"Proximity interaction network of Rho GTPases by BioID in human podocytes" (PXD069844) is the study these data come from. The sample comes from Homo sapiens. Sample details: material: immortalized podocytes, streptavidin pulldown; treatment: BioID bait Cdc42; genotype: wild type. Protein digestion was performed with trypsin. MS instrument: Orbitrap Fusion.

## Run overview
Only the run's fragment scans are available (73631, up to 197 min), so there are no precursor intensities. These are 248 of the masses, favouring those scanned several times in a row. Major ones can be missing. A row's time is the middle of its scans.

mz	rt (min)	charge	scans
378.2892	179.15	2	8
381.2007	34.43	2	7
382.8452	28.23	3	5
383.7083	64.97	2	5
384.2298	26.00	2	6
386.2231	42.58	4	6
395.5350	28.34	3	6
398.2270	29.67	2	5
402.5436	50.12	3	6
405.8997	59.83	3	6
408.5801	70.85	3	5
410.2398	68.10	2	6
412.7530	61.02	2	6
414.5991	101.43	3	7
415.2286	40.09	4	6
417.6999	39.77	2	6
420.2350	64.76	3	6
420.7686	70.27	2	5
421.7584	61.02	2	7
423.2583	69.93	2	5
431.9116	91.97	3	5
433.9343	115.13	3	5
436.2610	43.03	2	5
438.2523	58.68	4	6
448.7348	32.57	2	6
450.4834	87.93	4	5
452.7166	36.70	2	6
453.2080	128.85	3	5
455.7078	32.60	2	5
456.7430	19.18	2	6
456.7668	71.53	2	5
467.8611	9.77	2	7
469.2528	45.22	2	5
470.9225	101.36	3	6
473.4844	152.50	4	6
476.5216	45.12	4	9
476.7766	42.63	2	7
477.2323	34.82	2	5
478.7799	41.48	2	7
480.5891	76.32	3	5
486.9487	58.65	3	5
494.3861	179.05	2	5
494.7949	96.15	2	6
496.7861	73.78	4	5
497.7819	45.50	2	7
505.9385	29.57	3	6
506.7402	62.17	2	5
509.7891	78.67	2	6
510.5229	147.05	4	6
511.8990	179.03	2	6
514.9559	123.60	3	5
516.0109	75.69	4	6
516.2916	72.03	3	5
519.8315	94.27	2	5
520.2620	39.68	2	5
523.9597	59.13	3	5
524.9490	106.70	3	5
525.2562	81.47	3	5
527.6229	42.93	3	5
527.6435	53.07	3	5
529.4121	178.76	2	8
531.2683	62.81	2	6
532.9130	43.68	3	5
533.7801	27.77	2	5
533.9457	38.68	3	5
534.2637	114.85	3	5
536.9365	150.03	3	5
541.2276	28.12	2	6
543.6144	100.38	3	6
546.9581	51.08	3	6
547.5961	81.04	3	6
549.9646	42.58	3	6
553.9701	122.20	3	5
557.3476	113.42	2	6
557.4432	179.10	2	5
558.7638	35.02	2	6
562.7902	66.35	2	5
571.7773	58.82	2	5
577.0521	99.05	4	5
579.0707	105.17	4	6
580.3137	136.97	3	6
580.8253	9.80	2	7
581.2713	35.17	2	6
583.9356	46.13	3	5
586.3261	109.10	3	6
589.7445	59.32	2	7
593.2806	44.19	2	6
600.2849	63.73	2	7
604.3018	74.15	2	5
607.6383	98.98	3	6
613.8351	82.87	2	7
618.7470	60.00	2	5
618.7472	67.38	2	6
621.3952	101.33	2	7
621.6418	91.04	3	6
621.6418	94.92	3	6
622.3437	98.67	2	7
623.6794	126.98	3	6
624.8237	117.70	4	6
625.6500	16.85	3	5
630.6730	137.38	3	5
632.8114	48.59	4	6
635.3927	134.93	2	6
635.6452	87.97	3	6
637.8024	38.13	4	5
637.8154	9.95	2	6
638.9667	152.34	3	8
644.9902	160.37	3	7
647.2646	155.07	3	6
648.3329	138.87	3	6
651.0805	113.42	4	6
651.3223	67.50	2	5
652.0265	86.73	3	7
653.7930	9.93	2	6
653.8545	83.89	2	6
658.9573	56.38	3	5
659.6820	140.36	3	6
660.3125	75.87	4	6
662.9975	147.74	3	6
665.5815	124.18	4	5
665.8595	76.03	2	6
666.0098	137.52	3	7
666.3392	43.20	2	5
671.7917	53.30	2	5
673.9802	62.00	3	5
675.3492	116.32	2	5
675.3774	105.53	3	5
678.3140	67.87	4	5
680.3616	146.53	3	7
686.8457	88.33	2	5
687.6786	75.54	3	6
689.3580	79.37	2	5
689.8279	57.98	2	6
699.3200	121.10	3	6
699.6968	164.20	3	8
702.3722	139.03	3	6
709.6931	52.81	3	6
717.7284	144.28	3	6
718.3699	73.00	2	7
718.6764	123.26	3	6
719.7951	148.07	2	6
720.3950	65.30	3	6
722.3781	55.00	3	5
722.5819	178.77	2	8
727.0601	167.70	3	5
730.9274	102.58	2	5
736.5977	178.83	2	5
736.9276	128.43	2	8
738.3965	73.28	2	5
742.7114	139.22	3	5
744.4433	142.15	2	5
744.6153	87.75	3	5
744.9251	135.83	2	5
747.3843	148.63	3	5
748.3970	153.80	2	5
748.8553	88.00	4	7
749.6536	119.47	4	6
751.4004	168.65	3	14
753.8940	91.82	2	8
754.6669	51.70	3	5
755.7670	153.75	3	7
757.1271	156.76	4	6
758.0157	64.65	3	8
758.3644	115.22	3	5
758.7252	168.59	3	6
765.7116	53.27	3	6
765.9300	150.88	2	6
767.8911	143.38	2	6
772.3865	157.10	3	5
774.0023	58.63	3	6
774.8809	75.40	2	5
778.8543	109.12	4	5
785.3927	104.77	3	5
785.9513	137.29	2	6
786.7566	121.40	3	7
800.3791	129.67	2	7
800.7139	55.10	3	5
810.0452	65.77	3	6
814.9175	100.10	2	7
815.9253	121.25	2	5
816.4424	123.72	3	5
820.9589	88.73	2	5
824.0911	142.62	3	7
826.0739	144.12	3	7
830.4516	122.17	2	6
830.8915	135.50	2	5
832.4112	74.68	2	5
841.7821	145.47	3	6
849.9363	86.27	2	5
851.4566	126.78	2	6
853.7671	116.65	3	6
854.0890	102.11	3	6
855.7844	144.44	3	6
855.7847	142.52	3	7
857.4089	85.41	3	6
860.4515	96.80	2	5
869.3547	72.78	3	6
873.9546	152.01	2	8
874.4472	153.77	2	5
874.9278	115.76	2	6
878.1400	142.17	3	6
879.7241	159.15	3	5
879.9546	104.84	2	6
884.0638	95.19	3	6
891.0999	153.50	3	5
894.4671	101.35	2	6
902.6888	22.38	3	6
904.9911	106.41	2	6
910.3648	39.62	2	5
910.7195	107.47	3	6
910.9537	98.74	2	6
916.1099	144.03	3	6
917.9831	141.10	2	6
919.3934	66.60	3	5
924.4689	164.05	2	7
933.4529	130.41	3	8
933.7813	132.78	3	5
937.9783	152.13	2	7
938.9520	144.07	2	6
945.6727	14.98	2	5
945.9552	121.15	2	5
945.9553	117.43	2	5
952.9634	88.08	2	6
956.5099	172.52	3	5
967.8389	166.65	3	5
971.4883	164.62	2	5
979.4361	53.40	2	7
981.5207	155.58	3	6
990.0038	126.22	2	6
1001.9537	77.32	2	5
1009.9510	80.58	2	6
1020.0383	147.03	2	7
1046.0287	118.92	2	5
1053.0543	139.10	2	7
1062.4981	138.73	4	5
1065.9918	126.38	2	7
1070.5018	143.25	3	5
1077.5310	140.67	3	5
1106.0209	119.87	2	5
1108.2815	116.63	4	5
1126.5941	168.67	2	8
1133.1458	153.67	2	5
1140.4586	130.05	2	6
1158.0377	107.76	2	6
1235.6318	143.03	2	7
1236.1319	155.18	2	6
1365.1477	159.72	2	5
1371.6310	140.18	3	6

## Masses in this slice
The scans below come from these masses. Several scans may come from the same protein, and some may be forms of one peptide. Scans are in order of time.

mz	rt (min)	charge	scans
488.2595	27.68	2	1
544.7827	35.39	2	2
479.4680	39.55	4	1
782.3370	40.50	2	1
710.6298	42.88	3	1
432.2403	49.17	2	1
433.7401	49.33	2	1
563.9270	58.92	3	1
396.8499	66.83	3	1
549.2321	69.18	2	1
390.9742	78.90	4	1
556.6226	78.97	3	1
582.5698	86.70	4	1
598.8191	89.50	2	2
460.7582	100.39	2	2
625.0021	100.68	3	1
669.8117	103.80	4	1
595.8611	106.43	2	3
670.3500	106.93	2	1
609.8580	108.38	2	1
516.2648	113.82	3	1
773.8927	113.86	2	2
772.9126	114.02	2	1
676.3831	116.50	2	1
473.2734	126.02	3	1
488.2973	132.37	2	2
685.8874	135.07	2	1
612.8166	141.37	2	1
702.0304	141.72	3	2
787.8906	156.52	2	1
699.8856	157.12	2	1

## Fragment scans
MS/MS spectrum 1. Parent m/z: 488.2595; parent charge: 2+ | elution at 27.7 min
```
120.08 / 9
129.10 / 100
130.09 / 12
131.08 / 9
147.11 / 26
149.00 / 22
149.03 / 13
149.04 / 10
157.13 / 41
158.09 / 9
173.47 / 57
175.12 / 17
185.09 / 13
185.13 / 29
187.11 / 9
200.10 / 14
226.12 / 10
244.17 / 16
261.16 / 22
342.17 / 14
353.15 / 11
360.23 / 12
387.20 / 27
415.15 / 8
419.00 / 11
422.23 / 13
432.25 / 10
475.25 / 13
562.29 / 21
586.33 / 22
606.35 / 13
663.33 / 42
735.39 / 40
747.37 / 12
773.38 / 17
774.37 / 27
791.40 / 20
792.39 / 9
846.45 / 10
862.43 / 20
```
Candidate sequences:
#1 LAQTSDVNK (prob. 0.99)
Labelled peaks: [(129.10, "y(1)-H2O"), (663.33, "y(6)"), (157.13, "a(2)"), (185.13, "b(2)"), (387.20, "y(7)-H2O++"), (774.37, "y(7)-NH3"), (147.11, "y(1)"), (261.16, "y(2)"), (562.29, "y(5)"), (862.43, "y(8)"), (791.40, "y(7)"), (773.38, "y(7)-H2O"), (200.10, "internal AQ"), (475.25, "y(4)"), (360.23, "y(3)"), (130.09, "y(1)-NH3")]

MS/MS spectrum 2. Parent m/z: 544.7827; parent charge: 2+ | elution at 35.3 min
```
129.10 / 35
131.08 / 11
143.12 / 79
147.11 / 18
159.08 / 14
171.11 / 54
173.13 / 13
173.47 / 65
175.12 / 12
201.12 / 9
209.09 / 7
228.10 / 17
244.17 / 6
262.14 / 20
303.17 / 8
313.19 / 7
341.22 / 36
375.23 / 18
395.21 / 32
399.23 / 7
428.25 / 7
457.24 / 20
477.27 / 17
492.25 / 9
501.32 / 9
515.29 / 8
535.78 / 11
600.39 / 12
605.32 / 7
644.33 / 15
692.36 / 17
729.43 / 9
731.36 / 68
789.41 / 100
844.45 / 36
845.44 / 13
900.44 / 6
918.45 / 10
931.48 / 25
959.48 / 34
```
Candidate sequences:
#1 GLEPSQSTAAK (prob. 0.99)
Labelled peaks: [(789.41, "y(8)"), (143.12, "a(2)"), (171.11, "b(2)"), (129.10, "y(1)-H2O"), (395.21, "y(8)++"), (147.11, "y(1)"), (692.36, "y(7)"), (477.27, "y(5)"), (535.78, "precursor-H2O++"), (918.45, "y(9)"), (201.12, "y(2)-NH3"), (303.17, "y(6)++"), (605.32, "y(6)"), (900.44, "y(9)-H2O")]
Probable second peptide in the scan: ASSLSESSPPK, 2+, precursor 545.27. Ions: b(2) 159.08, y(2) 244.17, y(3) 341.22, y(4) 428.25, y(5) 515.29, y(6) 644.33, y(7) 731.36, y(9) 931.48

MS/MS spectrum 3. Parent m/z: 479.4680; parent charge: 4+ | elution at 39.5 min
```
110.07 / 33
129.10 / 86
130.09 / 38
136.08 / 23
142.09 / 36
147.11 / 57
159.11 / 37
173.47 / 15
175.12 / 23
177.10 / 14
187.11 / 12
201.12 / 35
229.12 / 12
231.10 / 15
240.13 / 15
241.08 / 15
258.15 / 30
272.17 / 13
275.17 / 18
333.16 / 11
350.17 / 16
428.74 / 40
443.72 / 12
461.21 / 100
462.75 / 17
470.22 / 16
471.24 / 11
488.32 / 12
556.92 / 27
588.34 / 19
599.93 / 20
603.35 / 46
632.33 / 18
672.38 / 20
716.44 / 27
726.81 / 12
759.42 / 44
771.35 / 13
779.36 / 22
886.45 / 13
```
Candidate sequences:
#1 VEEEEERC(cm)QHLQAEK (prob. 0.90)
Labelled peaks: [(129.10, "y(1)-H2O"), (147.11, "y(1)"), (130.09, "y(1)-NH3"), (201.12, "a(2)"), (110.07, "Imm-H"), (258.15, "y(2)-H2O"), (779.36, "y(12)++"), (588.34, "y(5)"), (229.12, "b(2)")]

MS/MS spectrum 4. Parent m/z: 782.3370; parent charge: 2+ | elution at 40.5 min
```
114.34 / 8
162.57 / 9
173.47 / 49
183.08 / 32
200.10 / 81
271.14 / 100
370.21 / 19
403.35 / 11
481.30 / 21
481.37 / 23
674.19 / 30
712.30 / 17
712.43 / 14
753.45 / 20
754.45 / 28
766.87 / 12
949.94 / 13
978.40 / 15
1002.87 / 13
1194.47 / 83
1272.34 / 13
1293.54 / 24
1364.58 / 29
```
Candidate sequences:
#1 AQAVSEEEEEEEGK (prob. 0.90)
Labelled peaks: [(271.14, "b(3)"), (1194.47, "y(10)"), (200.10, "b(2)"), (183.08, "b(2)-NH3"), (1364.58, "y(12)"), (1293.54, "y(11)"), (370.21, "b(4)"), (978.40, "y(8)")]

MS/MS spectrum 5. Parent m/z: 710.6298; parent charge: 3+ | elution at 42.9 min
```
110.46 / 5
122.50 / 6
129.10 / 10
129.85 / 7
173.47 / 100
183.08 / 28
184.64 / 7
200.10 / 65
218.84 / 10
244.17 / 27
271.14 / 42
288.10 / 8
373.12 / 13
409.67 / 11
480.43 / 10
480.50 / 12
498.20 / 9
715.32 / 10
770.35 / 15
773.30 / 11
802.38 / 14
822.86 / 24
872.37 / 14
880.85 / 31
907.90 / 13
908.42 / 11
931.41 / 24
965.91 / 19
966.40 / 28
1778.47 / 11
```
Candidate sequences:
#1 AQAVSEEEEEEEGKSSS(ph)PK (prob. 0.60)
#2 AQAVSEEEEEEEGKSS(ph)SPK (prob. 0.20)
#3 AQAVSEEEEEEEGKS(ph)SSPK (prob. 0.10)
Labelled peaks, taking the likeliest candidate: [(200.10, "b(2)"), (271.14, "b(3)"), (880.85, "y(15)++"), (183.08, "b(2)-NH3"), (966.40, "y(17)++ isotope"), (244.17, "y(2)"), (965.91, "y(17)++"), (770.35, "y(7)"), (715.32, "b(7)"), (129.10, "y(1)-H2O"), (498.20, "y(4)")]

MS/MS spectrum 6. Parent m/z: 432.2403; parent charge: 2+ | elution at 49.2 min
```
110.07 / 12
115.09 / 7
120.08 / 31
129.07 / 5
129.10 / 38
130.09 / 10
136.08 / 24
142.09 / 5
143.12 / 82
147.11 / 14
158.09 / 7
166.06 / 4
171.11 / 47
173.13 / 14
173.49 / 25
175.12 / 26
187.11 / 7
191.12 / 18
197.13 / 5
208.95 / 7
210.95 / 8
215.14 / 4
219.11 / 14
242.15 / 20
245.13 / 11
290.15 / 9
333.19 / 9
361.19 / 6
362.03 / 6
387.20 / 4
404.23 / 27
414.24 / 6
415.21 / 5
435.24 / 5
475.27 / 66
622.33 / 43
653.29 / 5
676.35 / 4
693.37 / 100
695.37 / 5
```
Candidate sequences:
#1 AVAFAAASR (prob. 0.99)
Labelled peaks: [(693.37, "y(7)"), (143.12, "a(2)"), (475.27, "y(5)"), (171.11, "b(2)"), (622.33, "y(6)"), (120.08, "Imm-F"), (404.23, "y(4)"), (175.12, "y(1)"), (242.15, "b(3)"), (191.12, "internal AF-CO"), (219.11, "internal AF"), (245.13, "y(2)-NH3"), (333.19, "y(3)"), (290.15, "internal AFA"), (158.09, "y(1)-NH3"), (361.19, "internal AFAA"), (676.35, "y(7)-NH3"), (387.20, "y(4)-NH3")]

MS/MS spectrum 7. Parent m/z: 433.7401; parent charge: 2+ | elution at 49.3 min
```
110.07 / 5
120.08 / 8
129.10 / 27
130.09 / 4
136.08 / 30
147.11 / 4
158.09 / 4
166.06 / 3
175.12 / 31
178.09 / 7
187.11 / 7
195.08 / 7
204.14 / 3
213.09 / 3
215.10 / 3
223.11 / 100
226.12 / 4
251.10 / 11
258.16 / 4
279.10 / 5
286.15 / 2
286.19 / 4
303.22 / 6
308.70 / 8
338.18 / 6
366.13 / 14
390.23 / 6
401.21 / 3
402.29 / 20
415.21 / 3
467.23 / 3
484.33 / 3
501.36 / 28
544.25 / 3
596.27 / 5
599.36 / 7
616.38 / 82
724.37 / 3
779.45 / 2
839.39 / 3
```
Candidate sequences:
#1 SYDVRVK (prob. 0.40)
#2 YSDVRVK (prob. 0.30)
Labelled peaks, taking the likeliest candidate: [(223.11, "a(2)"), (616.38, "y(5)"), (136.08, "Imm-Y"), (501.36, "y(4)"), (129.10, "y(1)-H2O"), (402.29, "y(3)"), (366.13, "b(3)"), (251.10, "b(2)"), (308.70, "y(5)++"), (187.11, "internal DV-CO"), (599.36, "y(5)-NH3"), (390.23, "y(6)++"), (279.10, "internal YD"), (147.11, "y(1)"), (130.09, "y(1)-NH3"), (215.10, "internal DV"), (484.33, "y(4)-NH3"), (779.45, "y(6)")]

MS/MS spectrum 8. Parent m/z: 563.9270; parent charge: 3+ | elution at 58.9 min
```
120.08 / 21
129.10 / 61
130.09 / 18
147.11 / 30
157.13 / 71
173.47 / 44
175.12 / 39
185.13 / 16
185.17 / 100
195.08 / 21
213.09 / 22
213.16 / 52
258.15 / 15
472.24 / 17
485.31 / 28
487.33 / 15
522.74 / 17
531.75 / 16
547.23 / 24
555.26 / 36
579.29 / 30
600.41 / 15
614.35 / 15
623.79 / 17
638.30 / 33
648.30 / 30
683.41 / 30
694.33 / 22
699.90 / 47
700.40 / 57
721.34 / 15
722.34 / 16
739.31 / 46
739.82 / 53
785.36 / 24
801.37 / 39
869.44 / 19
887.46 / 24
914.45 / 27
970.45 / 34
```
Candidate sequences:
#1 LVAC(cm)FQGQHGTDAER (prob. 0.90)
Labelled peaks: [(185.17, "a(2)"), (739.82, "y(13)++ isotope"), (213.16, "b(2)"), (739.31, "y(13)++"), (175.12, "y(1)"), (970.45, "y(9)"), (648.30, "y(6)"), (785.36, "y(7)"), (120.08, "Imm-F")]

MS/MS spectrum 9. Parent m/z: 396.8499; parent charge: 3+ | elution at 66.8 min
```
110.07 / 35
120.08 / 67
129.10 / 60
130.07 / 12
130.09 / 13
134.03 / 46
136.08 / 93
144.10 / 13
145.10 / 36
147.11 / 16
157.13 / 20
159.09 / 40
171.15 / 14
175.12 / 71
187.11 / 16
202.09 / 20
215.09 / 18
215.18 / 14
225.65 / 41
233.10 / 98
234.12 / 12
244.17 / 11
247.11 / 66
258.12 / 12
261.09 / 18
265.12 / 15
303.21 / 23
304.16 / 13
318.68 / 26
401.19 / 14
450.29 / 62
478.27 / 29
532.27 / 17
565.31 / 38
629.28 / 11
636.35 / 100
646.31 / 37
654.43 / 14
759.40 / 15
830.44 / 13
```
Candidate sequences:
#1 EYC(cm)VADFKR (prob. 0.99)
Labelled peaks: [(636.35, "y(5)"), (233.10, "internal C(cm)V-CO"), (136.08, "Imm-Y"), (175.12, "y(1)"), (120.08, "Imm-F"), (450.29, "y(3)"), (225.65, "y(3)++"), (565.31, "y(4)"), (318.68, "y(5)++"), (303.21, "y(2)"), (261.09, "internal C(cm)V"), (265.12, "a(2)")]

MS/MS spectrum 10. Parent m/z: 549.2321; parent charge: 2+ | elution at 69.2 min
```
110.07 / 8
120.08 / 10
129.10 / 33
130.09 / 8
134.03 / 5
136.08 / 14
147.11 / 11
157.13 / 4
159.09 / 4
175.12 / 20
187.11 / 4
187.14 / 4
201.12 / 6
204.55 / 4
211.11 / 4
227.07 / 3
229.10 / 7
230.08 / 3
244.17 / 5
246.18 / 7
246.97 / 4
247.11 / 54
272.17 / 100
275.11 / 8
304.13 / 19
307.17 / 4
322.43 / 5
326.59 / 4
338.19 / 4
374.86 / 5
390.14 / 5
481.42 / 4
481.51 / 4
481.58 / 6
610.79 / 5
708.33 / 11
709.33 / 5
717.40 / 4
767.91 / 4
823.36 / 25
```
Candidate sequences:
#1 C(cm)LDSAYDPR (prob. 0.95)
Labelled peaks: [(272.17, "y(2)"), (247.11, "a(2)"), (823.36, "y(7)"), (175.12, "y(1)"), (136.08, "Imm-Y"), (708.33, "y(6)"), (275.11, "b(2)"), (134.03, "a(1)"), (390.14, "b(3)")]

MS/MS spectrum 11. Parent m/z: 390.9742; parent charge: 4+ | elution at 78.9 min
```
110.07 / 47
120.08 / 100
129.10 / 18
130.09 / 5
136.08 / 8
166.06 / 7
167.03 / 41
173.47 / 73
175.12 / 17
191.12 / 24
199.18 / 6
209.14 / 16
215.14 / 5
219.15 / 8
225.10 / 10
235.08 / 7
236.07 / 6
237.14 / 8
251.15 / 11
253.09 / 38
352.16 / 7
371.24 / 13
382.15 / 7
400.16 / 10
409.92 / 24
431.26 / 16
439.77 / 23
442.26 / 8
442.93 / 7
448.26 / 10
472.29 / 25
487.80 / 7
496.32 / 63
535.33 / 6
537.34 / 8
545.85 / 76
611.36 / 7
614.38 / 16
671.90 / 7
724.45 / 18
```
Candidate sequences:
#1 AFDHVLHLRPLSR (prob. 0.99)
Labelled peaks: [(120.08, "Imm-F"), (545.85, "y(9)++"), (496.32, "y(8)++"), (110.07, "Imm-H"), (253.09, "internal DH"), (472.29, "y(4)"), (191.12, "a(2)"), (409.92, "y(10)+++"), (439.77, "y(7)++"), (724.45, "y(6)-NH3"), (175.12, "y(1)"), (431.26, "y(7)-NH3++"), (209.14, "internal HV-CO"), (614.38, "y(10)++"), (371.24, "y(6)++"), (251.15, "internal LH"), (448.26, "y(11)+++"), (225.10, "internal DH-CO"), (400.16, "internal FDH"), (237.14, "internal HV"), (537.34, "y(9)-NH3++"), (352.16, "internal DHV"), (671.90, "y(11)++"), (487.80, "y(8)-NH3++"), (611.36, "y(5)-NH3")]

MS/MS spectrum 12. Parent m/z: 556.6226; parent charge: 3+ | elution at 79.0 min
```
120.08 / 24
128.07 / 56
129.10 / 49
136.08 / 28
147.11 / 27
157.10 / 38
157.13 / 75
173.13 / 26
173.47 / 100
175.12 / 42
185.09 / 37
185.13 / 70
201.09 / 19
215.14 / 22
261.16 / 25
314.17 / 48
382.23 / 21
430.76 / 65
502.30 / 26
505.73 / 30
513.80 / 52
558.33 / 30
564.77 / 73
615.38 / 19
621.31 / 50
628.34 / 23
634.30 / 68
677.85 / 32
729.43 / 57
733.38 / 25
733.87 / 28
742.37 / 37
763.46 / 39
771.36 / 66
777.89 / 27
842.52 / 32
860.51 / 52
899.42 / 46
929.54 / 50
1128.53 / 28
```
Candidate sequences:
#1 LAELLTQQHGLQC(cm)R (prob. 0.99)
Labelled peaks: [(157.13, "a(2)"), (564.77, "y(9)++"), (185.13, "b(2)"), (634.30, "y(5)"), (771.36, "y(6)"), (621.31, "y(10)++"), (314.17, "b(3)"), (899.42, "y(7)"), (175.12, "y(1)"), (742.37, "y(12)++"), (677.85, "y(11)++"), (505.73, "y(8)-NH3++"), (1128.53, "y(9)"), (777.89, "y(13)++"), (733.38, "y(12)-H2O++"), (215.14, "internal LT"), (201.09, "internal AE")]

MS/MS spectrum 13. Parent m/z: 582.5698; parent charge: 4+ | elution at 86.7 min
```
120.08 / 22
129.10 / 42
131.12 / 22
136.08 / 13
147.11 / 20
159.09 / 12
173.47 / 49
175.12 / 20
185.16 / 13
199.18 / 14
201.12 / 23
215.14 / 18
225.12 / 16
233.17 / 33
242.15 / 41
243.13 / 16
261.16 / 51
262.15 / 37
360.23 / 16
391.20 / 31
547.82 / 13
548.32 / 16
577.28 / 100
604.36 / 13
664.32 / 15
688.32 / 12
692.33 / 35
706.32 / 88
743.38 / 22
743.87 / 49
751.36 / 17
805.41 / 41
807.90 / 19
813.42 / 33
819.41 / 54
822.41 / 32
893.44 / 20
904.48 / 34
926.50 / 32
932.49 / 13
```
Candidate sequences:
#1 KKPAGPSVSELIVQAASSSK(cm)ER (prob. 0.35)
Labelled peaks: [(129.10, "b(2)++"), (893.44, "y(8)"), (175.12, "y(1)"), (751.36, "y(6)"), (548.32, "b(11)++ isotope"), (604.36, "b(12)++"), (547.82, "b(11)++")]

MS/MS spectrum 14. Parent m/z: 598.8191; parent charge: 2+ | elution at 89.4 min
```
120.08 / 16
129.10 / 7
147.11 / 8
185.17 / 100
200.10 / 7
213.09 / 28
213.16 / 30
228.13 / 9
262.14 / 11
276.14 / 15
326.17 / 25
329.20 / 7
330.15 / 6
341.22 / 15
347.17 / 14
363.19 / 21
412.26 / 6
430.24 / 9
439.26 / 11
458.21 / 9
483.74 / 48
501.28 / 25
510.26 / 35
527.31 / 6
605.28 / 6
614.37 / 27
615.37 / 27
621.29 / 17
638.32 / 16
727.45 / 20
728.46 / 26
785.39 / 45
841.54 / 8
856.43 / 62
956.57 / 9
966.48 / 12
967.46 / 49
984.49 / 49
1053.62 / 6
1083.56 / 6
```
Candidate sequences:
#1 LVQAFQFTDK (prob. 0.99)
Labelled peaks: [(185.17, "a(2)"), (856.43, "y(7)"), (984.49, "y(8)"), (967.46, "y(8)-NH3"), (483.74, "y(8)-H2O++"), (785.39, "y(6)"), (510.26, "y(4)"), (213.16, "b(2)"), (363.19, "y(3)"), (621.29, "y(5)-NH3"), (638.32, "y(5)"), (120.08, "Imm-F"), (276.14, "internal FQ"), (341.22, "b(3)"), (347.17, "internal QAF"), (966.48, "y(8)-H2O"), (262.14, "y(2)"), (228.13, "internal VQ"), (147.11, "y(1)"), (200.10, "internal QA"), (129.10, "y(1)-H2O"), (1083.56, "y(9)"), (412.26, "b(4)")]
Probable second peptide in the scan: AAPDILIATPGR, 2+, precursor 597.85. Ions: y(3) 329.20, y(4) 430.24, y(5) 501.28, y(6) 614.37, y(7) 727.45

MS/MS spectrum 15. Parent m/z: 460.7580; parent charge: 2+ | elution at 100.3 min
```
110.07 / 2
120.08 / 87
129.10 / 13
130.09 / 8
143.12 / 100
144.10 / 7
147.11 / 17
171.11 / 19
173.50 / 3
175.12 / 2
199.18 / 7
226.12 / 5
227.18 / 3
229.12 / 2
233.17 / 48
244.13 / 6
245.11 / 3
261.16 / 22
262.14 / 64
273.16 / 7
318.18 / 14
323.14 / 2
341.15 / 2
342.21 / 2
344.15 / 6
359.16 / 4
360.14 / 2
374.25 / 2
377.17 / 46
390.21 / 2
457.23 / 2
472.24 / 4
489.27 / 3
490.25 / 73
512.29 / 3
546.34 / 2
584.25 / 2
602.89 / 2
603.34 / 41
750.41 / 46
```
Candidate sequences:
#1 GLFIIDDK (prob. 0.99)
Labelled peaks: [(143.12, "a(2)"), (120.08, "Imm-F"), (490.25, "y(4)"), (262.14, "y(2)"), (233.17, "internal LF-CO"), (750.41, "y(6)"), (377.17, "y(3)"), (603.34, "y(5)"), (261.16, "internal LF"), (171.11, "b(2)"), (147.11, "y(1)"), (318.18, "b(3)"), (129.10, "y(1)-H2O"), (130.09, "y(1)-NH3"), (199.18, "internal II-CO"), (344.15, "internal IDD"), (244.13, "y(2)-H2O"), (359.16, "y(3)-H2O"), (472.24, "y(4)-H2O"), (227.18, "internal II"), (245.11, "y(2)-NH3"), (489.27, "internal FIID"), (229.12, "internal ID"), (457.23, "internal IIDD"), (374.25, "internal LFI"), (342.21, "internal IID"), (360.14, "y(3)-NH3")]

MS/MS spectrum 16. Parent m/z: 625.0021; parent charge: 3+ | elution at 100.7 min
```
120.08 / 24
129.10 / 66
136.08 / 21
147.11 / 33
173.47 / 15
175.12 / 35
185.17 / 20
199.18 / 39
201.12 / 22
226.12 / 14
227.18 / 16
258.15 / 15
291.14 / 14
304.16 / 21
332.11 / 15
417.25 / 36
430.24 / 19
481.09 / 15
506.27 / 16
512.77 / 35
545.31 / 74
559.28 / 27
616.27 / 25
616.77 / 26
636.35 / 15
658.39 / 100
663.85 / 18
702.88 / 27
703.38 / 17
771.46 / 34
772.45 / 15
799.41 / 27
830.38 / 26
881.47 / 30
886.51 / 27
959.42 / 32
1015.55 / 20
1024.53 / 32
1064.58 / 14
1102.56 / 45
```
Candidate sequences:
#1 AEKTEVLSEDLLQIER (prob. 0.99)
Labelled peaks: [(658.39, "y(5)"), (545.31, "y(4)"), (1102.56, "y(9)"), (417.25, "y(3)"), (175.12, "y(1)"), (771.46, "y(6)"), (886.51, "y(7)"), (559.28, "b(5)"), (304.16, "y(2)"), (1015.55, "y(8)"), (332.11, "internal SED")]

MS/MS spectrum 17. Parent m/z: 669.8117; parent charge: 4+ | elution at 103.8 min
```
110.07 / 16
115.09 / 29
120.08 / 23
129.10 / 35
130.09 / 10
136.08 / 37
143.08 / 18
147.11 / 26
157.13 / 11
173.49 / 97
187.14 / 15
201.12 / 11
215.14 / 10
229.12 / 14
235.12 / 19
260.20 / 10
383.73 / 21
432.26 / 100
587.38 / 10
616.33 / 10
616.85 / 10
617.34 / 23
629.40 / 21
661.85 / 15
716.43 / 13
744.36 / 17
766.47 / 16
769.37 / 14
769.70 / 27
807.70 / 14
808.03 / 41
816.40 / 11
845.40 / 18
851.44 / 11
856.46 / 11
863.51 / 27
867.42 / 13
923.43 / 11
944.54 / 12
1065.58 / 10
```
Candidate sequences:
#1 AALDC(cm)STSHLDEFYSDPHAVAGALK (prob. 0.90)
Labelled peaks: [(432.26, "y(9)++"), (136.08, "Imm-Y"), (129.10, "y(1)-H2O"), (115.09, "a(2)"), (769.70, "y(21)+++ isotope"), (863.51, "y(9)"), (147.11, "y(1)"), (120.08, "Imm-F"), (383.73, "y(8)++"), (629.40, "y(7)"), (235.12, "internal PH"), (143.08, "b(2)"), (845.40, "y(23)+++"), (744.36, "y(14)-NH3++"), (766.47, "y(8)"), (110.07, "Imm-H"), (769.37, "y(21)+++"), (229.12, "internal LD"), (807.70, "y(22)+++"), (201.12, "internal LD-CO"), (130.09, "y(1)-NH3"), (260.20, "y(2)"), (1065.58, "y(11)")]

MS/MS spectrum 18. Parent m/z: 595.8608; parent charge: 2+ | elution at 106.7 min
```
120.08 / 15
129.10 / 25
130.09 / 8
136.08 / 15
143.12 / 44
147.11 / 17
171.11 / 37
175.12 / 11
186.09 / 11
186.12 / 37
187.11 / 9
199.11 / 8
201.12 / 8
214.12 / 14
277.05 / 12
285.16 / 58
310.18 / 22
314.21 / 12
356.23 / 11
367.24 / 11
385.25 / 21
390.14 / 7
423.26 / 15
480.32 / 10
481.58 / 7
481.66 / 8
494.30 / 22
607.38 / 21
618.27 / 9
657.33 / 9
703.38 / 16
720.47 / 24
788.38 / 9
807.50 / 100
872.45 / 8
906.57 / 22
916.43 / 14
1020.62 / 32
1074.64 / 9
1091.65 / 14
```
Candidate sequences:
#1 VANVSLLALYK (prob. 0.99)
Labelled peaks: [(807.50, "y(7)"), (285.16, "b(3)"), (143.12, "a(2)"), (171.11, "b(2)"), (186.12, "internal NV-CO"), (1020.62, "y(9)"), (129.10, "y(1)-H2O"), (720.47, "y(6)"), (494.30, "y(4)"), (310.18, "y(2)"), (906.57, "y(8)"), (385.25, "internal SLLA"), (607.38, "y(5)"), (147.11, "y(1)"), (136.08, "Imm-Y"), (423.26, "y(3)"), (1091.65, "y(10)"), (214.12, "internal NV"), (314.21, "internal SLL"), (186.09, "internal AN"), (187.11, "internal VS"), (130.09, "y(1)-NH3"), (201.12, "internal SL")]

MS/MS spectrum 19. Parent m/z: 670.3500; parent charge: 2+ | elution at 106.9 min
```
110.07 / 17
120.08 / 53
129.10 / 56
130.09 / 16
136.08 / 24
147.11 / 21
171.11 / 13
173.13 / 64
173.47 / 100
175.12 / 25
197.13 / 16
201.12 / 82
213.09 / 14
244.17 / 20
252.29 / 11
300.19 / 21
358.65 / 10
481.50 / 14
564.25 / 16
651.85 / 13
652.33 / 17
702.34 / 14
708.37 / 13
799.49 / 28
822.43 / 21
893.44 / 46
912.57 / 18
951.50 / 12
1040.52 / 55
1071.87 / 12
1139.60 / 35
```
Candidate sequences:
#1 SLVFANSISC(cm)IK (prob. 0.90)
Labelled peaks: [(201.12, "b(2)"), (173.13, "a(2)"), (129.10, "y(1)-H2O"), (1040.52, "y(9)"), (120.08, "Imm-F"), (893.44, "y(8)"), (1139.60, "y(10)"), (147.11, "y(1)"), (300.19, "b(3)"), (130.09, "y(1)-NH3"), (708.37, "y(6)")]

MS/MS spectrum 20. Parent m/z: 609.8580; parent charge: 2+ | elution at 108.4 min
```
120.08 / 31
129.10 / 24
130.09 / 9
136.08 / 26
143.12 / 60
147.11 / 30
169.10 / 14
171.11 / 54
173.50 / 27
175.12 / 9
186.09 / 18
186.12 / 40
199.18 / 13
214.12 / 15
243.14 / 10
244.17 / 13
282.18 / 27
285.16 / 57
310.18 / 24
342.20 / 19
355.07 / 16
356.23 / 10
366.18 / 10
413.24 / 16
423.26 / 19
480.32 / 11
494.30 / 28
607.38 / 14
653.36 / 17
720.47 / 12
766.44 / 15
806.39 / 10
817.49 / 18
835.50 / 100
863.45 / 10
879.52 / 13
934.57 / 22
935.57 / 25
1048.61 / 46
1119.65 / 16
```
Against scan 18, this peptide measures about 27.99 Da heavier. Recurring here: scan 18's b(2), b(3), y(1), y(2), y(3), y(4), y(5) and y(6). Shifted by that mass: scan 18's y(7) to 835.50, y(8) to 934.57, y(9) to 1048.61, y(10) to 1119.65.
Candidate sequences:
#1 VANVS(fo)LLALYK (prob. 0.90)
Labelled peaks: [(835.50, "y(7)"), (143.12, "a(2)"), (285.16, "b(3)"), (171.11, "b(2)"), (1048.61, "y(9)"), (186.12, "internal NV-CO"), (147.11, "y(1)"), (494.30, "y(4)"), (136.08, "Imm-Y"), (935.57, "y(8) isotope"), (129.10, "y(1)-H2O"), (310.18, "y(2)"), (934.57, "y(8)"), (342.20, "internal S(fo)LL"), (423.26, "y(3)"), (817.49, "y(7)-H2O"), (186.09, "internal AN"), (413.24, "internal S(fo)LLA"), (1119.65, "y(10)"), (214.12, "internal NV"), (607.38, "y(5)"), (720.47, "y(6)"), (130.09, "y(1)-NH3")]

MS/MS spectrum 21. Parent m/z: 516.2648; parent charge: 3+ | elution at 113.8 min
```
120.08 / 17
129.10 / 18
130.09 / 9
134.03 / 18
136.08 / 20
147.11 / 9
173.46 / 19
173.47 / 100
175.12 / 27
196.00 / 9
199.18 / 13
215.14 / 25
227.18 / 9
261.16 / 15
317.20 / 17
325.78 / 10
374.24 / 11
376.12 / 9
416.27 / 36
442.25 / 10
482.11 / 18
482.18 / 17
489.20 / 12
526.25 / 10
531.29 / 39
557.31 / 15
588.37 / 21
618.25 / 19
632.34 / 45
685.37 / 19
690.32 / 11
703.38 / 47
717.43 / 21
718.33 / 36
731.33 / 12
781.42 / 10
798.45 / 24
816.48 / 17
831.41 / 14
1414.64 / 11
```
Candidate sequences:
#1 LEDC(cm)VLLATDVAAR (prob. 0.99)
Labelled peaks: [(703.38, "y(7)"), (632.34, "y(6)"), (531.29, "y(5)"), (416.27, "y(4)"), (175.12, "y(1)"), (215.14, "a(2)"), (798.45, "y(8)-H2O"), (618.25, "b(5)"), (685.37, "y(7)-H2O"), (317.20, "y(3)"), (731.33, "b(6)"), (489.20, "internal DC(cm)VL")]

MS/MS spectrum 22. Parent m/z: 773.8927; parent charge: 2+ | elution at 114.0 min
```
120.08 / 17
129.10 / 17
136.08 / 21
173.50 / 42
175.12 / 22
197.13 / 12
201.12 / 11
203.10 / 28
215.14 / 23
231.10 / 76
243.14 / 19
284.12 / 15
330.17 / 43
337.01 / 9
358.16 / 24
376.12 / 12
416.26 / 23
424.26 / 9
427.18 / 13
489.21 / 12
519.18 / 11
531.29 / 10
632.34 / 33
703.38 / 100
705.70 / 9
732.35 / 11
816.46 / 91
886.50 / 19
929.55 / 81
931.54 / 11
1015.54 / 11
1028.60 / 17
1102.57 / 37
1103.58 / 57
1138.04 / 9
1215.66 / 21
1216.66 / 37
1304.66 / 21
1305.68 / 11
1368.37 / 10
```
The same neutral mass as scan 21, at another charge and at about the same time. Recurring here: scan 21's y(1), y(4), y(5), y(6) and y(7).
Candidate sequences:
#1 LEDC(cm)VLLATDVAAR (prob. 0.99)
Labelled peaks: [(703.38, "y(7)"), (816.46, "y(8)"), (929.55, "y(9)"), (330.17, "a(3)"), (632.34, "y(6)"), (358.16, "b(3)"), (215.14, "a(2)"), (416.26, "y(4)"), (175.12, "y(1)"), (1304.66, "y(12)"), (243.14, "b(2)"), (1028.60, "y(10)"), (376.12, "internal DC(cm)V"), (519.18, "b(4)"), (531.29, "y(5)")]
Probable second peptide in the scan: TEVLSEDLLQIER, 2+, precursor 772.91. Ions: b(2) 231.10, y(7) 886.50, y(8) 1015.54, y(9) 1102.57, y(10) 1215.66

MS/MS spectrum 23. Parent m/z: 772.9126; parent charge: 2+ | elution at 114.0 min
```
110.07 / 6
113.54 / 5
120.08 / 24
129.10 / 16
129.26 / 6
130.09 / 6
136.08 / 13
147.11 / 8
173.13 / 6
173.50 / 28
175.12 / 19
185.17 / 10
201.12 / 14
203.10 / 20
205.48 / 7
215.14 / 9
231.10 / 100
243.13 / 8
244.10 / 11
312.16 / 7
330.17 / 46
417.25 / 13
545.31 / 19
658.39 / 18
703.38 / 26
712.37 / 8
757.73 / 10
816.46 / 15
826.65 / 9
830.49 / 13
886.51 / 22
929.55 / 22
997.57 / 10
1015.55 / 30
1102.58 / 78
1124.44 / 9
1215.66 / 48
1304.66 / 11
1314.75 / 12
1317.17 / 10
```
Compared with scan 16, this peptide measures about 328.17 Da lighter. Shared peaks include that scan's y(1), y(3), y(4), y(5), y(7), y(8) and y(9).
Candidate sequences:
#1 TEVLSEDLLQIER (prob. 0.99)
Labelled peaks: [(231.10, "b(2)"), (1102.58, "y(9)"), (1215.66, "y(10)"), (330.17, "b(3)"), (1015.55, "y(8)"), (886.51, "y(7)"), (203.10, "a(2)"), (175.12, "y(1)"), (545.31, "y(4)"), (658.39, "y(5)"), (201.12, "internal LS"), (417.25, "y(3)"), (312.16, "b(3)-H2O"), (173.13, "internal LS-CO")]
Probable second peptide in the scan: LEDC(cm)VLLATDVAAR, 2+, precursor 773.89. Ions: b(2) 243.13, y(7) 703.38, y(8) 816.46, y(9) 929.55, y(12) 1304.66

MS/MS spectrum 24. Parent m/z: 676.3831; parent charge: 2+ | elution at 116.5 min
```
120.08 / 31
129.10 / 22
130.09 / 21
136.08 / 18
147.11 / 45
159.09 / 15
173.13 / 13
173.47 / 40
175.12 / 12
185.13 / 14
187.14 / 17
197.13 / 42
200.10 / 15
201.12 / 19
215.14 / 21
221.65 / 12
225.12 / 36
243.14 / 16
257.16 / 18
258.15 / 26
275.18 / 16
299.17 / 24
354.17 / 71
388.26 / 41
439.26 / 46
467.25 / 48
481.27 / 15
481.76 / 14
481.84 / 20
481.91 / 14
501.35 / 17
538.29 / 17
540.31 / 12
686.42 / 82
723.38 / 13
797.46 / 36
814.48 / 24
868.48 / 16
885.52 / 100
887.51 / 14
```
Candidate sequences:
#1 (pyro)-QLEIAQGQILQK (prob. 0.99)
Labelled peaks: [(885.52, "y(8)"), (686.42, "y(6)"), (354.17, "b(3)"), (467.25, "b(4)"), (439.26, "a(4)"), (147.11, "y(1)"), (197.13, "a(2)"), (388.26, "y(3)"), (225.12, "b(2)"), (797.46, "y(7)-NH3"), (258.15, "y(2)-NH3"), (299.17, "internal GQI"), (814.48, "y(7)"), (129.10, "y(1)-H2O"), (215.14, "internal LE-CO"), (130.09, "y(1)-NH3"), (257.16, "y(2)-H2O"), (501.35, "y(4)"), (538.29, "b(5)"), (275.18, "y(2)"), (243.14, "internal LE"), (868.48, "y(8)-NH3"), (200.10, "internal AQ"), (185.13, "internal IA"), (723.38, "b(7)")]

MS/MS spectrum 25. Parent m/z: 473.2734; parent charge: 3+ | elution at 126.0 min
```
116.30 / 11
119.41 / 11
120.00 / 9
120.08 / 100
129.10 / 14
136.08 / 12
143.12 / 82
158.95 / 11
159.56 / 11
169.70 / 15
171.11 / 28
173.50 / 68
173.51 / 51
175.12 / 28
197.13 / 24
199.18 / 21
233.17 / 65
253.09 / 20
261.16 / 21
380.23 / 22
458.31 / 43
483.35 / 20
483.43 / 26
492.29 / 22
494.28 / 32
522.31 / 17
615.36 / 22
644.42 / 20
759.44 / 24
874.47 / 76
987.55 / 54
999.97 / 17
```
Compared with scan 15, the neutral mass is about 497.30 Da heavier. Shared peaks include that scan's b(2). Moved by the same mass: that scan's y(1) to 644.42 (y(5) here), y(2) to 759.44 (y(6) here), y(3) to 874.47 (y(7) here), y(4) to 987.55 (y(8) here).
Candidate sequences:
#1 GLFIIDDK(cm)GILR (prob. 0.75)
Labelled peaks: [(120.08, "Imm-F"), (143.12, "a(2)"), (874.47, "y(7)"), (233.17, "internal LF-CO"), (987.55, "y(8)"), (458.31, "y(4)"), (494.28, "y(8)++"), (171.11, "b(2)"), (175.12, "y(1)"), (759.44, "y(6)"), (380.23, "y(6)++"), (615.36, "y(10)-H2O++"), (261.16, "internal LF"), (644.42, "y(5)")]

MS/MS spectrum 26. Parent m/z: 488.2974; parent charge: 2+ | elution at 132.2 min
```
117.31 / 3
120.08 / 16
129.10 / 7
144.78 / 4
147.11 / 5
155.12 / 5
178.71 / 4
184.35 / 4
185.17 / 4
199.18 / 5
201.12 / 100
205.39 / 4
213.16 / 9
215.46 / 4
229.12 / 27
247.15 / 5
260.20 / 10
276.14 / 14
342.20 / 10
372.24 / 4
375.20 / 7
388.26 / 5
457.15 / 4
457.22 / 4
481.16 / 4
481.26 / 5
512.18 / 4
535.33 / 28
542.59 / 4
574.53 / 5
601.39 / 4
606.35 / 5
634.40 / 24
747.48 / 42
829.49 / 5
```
Candidate sequences:
#1 DILINFLK (prob. 0.40)
Labelled peaks: [(201.12, "a(2)"), (747.48, "y(6)"), (229.12, "b(2)"), (634.40, "y(5)"), (120.08, "Imm-F"), (260.20, "y(2)"), (342.20, "b(3)"), (375.20, "internal INF"), (129.10, "y(1)-H2O"), (147.11, "y(1)"), (829.49, "b(7)")]

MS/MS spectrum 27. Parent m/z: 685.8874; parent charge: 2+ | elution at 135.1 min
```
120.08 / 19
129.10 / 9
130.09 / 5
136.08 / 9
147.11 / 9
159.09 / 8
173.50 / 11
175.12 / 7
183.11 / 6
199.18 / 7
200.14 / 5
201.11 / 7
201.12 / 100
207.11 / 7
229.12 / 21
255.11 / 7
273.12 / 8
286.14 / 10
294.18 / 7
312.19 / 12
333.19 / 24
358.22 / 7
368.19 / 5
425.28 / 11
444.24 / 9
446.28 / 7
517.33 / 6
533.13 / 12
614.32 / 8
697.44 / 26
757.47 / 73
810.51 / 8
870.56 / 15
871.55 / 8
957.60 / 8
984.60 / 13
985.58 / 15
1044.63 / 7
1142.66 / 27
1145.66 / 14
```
Candidate sequences:
#1 DIGTNLPTLLWK (prob. 0.99)
Labelled peaks: [(201.12, "a(2)"), (757.47, "y(6)"), (1142.66, "y(10)"), (333.19, "y(2)"), (229.12, "b(2)"), (870.56, "y(7)"), (984.60, "y(8)"), (312.19, "internal LPT"), (425.28, "internal LPTL"), (286.14, "b(3)"), (147.11, "y(1)"), (129.10, "y(1)-H2O"), (614.32, "b(6)"), (159.09, "Imm-W"), (273.12, "internal GTN"), (255.11, "internal GTN-H2O"), (294.18, "internal LPT-H2O"), (446.28, "y(3)"), (130.09, "y(1)-NH3")]

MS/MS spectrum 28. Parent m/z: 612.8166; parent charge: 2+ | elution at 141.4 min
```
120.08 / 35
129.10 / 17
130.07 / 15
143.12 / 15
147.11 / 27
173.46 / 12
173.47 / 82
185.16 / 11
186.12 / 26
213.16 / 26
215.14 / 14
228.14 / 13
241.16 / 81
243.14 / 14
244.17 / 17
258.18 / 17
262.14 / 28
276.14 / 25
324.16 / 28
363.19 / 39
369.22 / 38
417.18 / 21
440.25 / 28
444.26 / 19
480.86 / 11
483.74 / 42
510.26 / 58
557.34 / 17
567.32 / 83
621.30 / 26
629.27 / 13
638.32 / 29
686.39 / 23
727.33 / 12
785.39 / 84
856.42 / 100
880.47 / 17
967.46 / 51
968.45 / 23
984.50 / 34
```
Relative to scan 14, this peptide measures about 27.99 Da heavier. The peaks in common include that scan's y(1), y(2), y(3), y(4), y(5), y(6) and y(7). Moved by the same mass: scan 14's b(2) to 241.16, b(3) to 369.22, b(4) to 440.25.
Candidate sequences:
#1 (fo)-LVQAFQFTDK (prob. 0.90)
Labelled peaks: [(856.42, "y(7)"), (785.39, "y(6)"), (241.16, "b(2)"), (510.26, "y(4)"), (967.46, "y(8)-NH3"), (483.74, "y(8)-H2O++"), (363.19, "y(3)"), (369.22, "b(3)"), (120.08, "Imm-F"), (638.32, "y(5)"), (262.14, "y(2)"), (440.25, "b(4)"), (147.11, "y(1)"), (621.30, "y(5)-NH3"), (213.16, "a(2)"), (276.14, "internal FQ"), (129.10, "y(1)-H2O"), (228.14, "internal VQ")]

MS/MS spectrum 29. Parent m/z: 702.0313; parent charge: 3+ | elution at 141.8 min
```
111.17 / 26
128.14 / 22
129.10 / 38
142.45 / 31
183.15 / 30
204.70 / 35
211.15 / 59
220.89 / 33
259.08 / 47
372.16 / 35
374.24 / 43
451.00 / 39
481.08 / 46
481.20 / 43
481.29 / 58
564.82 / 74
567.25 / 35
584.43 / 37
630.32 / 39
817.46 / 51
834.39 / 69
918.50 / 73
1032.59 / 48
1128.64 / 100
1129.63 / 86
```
Candidate sequences:
#1 AAPC(cm)IYWLPLTDSQIVQK (prob. 0.60)
Labelled peaks: [(1128.64, "y(10)"), (564.82, "y(10)++"), (918.50, "y(8)"), (834.39, "internal PC(cm)IYWL"), (817.46, "y(7)"), (374.24, "y(3)"), (129.10, "y(1)-H2O"), (372.16, "internal PC(cm)I")]

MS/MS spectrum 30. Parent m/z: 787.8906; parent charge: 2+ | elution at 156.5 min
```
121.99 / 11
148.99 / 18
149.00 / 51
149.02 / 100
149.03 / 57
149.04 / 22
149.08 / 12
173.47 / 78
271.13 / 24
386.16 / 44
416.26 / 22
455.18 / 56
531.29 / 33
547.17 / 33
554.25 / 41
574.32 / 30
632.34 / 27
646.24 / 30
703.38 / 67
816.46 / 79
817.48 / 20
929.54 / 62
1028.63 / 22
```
Relative to scan 21, the neutral mass is about 27.99 Da heavier. Shared peaks include that scan's y(4), y(5), y(6) and y(7). Shifted by that mass: that scan's b(5) to 646.24.
Candidate sequences:
#1 (fo)-LEDC(cm)VLLATDVAAR (prob. 0.90)
Labelled peaks: [(816.46, "y(8)"), (703.38, "y(7)"), (929.54, "y(9)"), (386.16, "b(3)"), (531.29, "y(5)"), (547.17, "b(4)"), (646.24, "b(5)"), (632.34, "y(6)"), (271.13, "b(2)"), (416.26, "y(4)"), (1028.63, "y(10)")]

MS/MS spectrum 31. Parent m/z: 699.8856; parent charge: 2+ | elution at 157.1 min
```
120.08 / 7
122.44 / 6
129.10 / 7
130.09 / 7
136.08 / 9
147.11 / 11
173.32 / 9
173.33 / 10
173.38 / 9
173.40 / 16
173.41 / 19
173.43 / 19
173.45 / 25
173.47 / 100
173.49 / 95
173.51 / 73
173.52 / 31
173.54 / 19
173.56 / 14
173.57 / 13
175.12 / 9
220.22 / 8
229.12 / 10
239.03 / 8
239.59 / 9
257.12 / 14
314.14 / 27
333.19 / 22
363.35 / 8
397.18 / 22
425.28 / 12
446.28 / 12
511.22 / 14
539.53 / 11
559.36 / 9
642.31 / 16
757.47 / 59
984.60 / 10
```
Compared with scan 27, the neutral mass is about 28.00 Da heavier. Recurring here: that scan's y(1), y(2), y(3), y(6) and y(8). Shifted by that mass: scan 27's b(2) to 257.12, b(3) to 314.14, b(6) to 642.31.
Candidate sequences:
#1 (fo)-DIGTNLPTLLWK (prob. 0.85)
Labelled peaks: [(757.47, "y(6)"), (314.14, "b(3)"), (397.18, "b(4)-H2O"), (333.19, "y(2)"), (642.31, "b(6)"), (511.22, "b(5)-H2O"), (257.12, "b(2)"), (446.28, "y(3)"), (425.28, "internal LPTL"), (147.11, "y(1)"), (984.60, "y(8)"), (229.12, "a(2)"), (559.36, "y(4)"), (129.10, "y(1)-H2O"), (130.09, "y(1)-NH3")]

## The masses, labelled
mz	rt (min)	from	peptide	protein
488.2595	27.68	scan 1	LAQTSDVNK	ARHGAP17
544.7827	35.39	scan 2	GLEPSQSTAAK	DDX24
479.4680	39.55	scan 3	VEEEEERC(cm)QHLQAEK	MYH9
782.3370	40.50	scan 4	AQAVSEEEEEEEGK	DDX24
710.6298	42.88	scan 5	AQAVSEEEEEEEGKSSS(ph)PK (site uncertain)	DDX24
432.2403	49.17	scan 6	AVAFAAASR	MACO1
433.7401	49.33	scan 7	SYDVRVK (only a guess)	-
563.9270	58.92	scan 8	LVAC(cm)FQGQHGTDAER	ARHGAP17
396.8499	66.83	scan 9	EYC(cm)VADFKR	CDKAL1
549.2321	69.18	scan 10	C(cm)LDSAYDPR	OCRL
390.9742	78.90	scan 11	AFDHVLHLRPLSR	NOL6
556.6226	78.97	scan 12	LAELLTQQHGLQC(cm)R	NOL6
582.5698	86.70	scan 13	KKPAGPSVSELIVQAASSSK(cm)ER (only a guess)	H1-1, if the peptide is right
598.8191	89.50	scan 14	LVQAFQFTDK	PRDX1
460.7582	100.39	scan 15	GLFIIDDK	PRDX1 (or a close relative)
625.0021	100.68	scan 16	AEKTEVLSEDLLQIER	ARHGAP17
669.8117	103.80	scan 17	AALDC(cm)STSHLDEFYSDPHAVAGALK	ARHGAP17
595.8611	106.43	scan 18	VANVSLLALYK	RPS23
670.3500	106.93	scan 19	SLVFANSISC(cm)IK	DDX24
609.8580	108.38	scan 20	VANVS(fo)LLALYK	RPS23
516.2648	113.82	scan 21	LEDC(cm)VLLATDVAAR	DDX24
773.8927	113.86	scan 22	LEDC(cm)VLLATDVAAR	DDX24
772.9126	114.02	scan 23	TEVLSEDLLQIER	ARHGAP17
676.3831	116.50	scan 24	(pyro)-QLEIAQGQILQK	MACO1
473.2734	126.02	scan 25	GLFIIDDK(cm)GILR (uncertain)	PRDX1 (or a close relative), if the peptide is right
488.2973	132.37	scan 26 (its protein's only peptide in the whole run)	DILINFLK (only a guess)	NPL, if the peptide is right (rests on one peptide)
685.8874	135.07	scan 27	DIGTNLPTLLWK	CDKAL1
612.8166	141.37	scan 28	(fo)-LVQAFQFTDK	PRDX1
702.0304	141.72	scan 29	AAPC(cm)IYWLPLTDSQIVQK (uncertain)	ACIN1, if the peptide is right
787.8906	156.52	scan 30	(fo)-LEDC(cm)VLLATDVAAR	DDX24
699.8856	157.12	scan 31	(fo)-DIGTNLPTLLWK	CDKAL1

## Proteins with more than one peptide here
- Scans 1, 8, 16, 17 and 23: 5 peptides of Rho GTPase-activating protein 17 (ARHGAP17, Q68EM7). These scans cover residues 19-34, 50-64, 301-325 and 385-393 of its 881 residues.
- Scans 2, 4, 5, 19, 21, 22 and 30: 5 peptides of ATP-dependent RNA helicase DDX24 (DDX24, Q9GZR7). These scans cover residues 78-96, 162-172, 590-601 and 636-649 of its 859 residues.
- Scans 6 and 24: 2 peptides of Macoilin (MACO1, Q8N5G2). These scans cover residues 491-499 and 592-603 of its 664 residues.
- Scans 9, 27 and 31: 2 peptides of Threonylcarbamoyladenosine tRNA methylthiotransferase (CDKAL1, Q5VV42). These scans cover residues 266-277 and 336-344 of its 579 residues.
- Scans 11 and 12: 2 peptides of Nucleolar protein 6 (NOL6, Q9H6R4). These scans cover residues 469-481 and 765-778 of its 1146 residues.
- Scans 14, 15 and 28: 2 peptides of Peroxiredoxin-1 (PRDX1, Q06830). These scans cover residues 129-136 and 159-168 of its 199 residues. 1 of the peptides could also come from a close relative. Scan 25 may belong here too.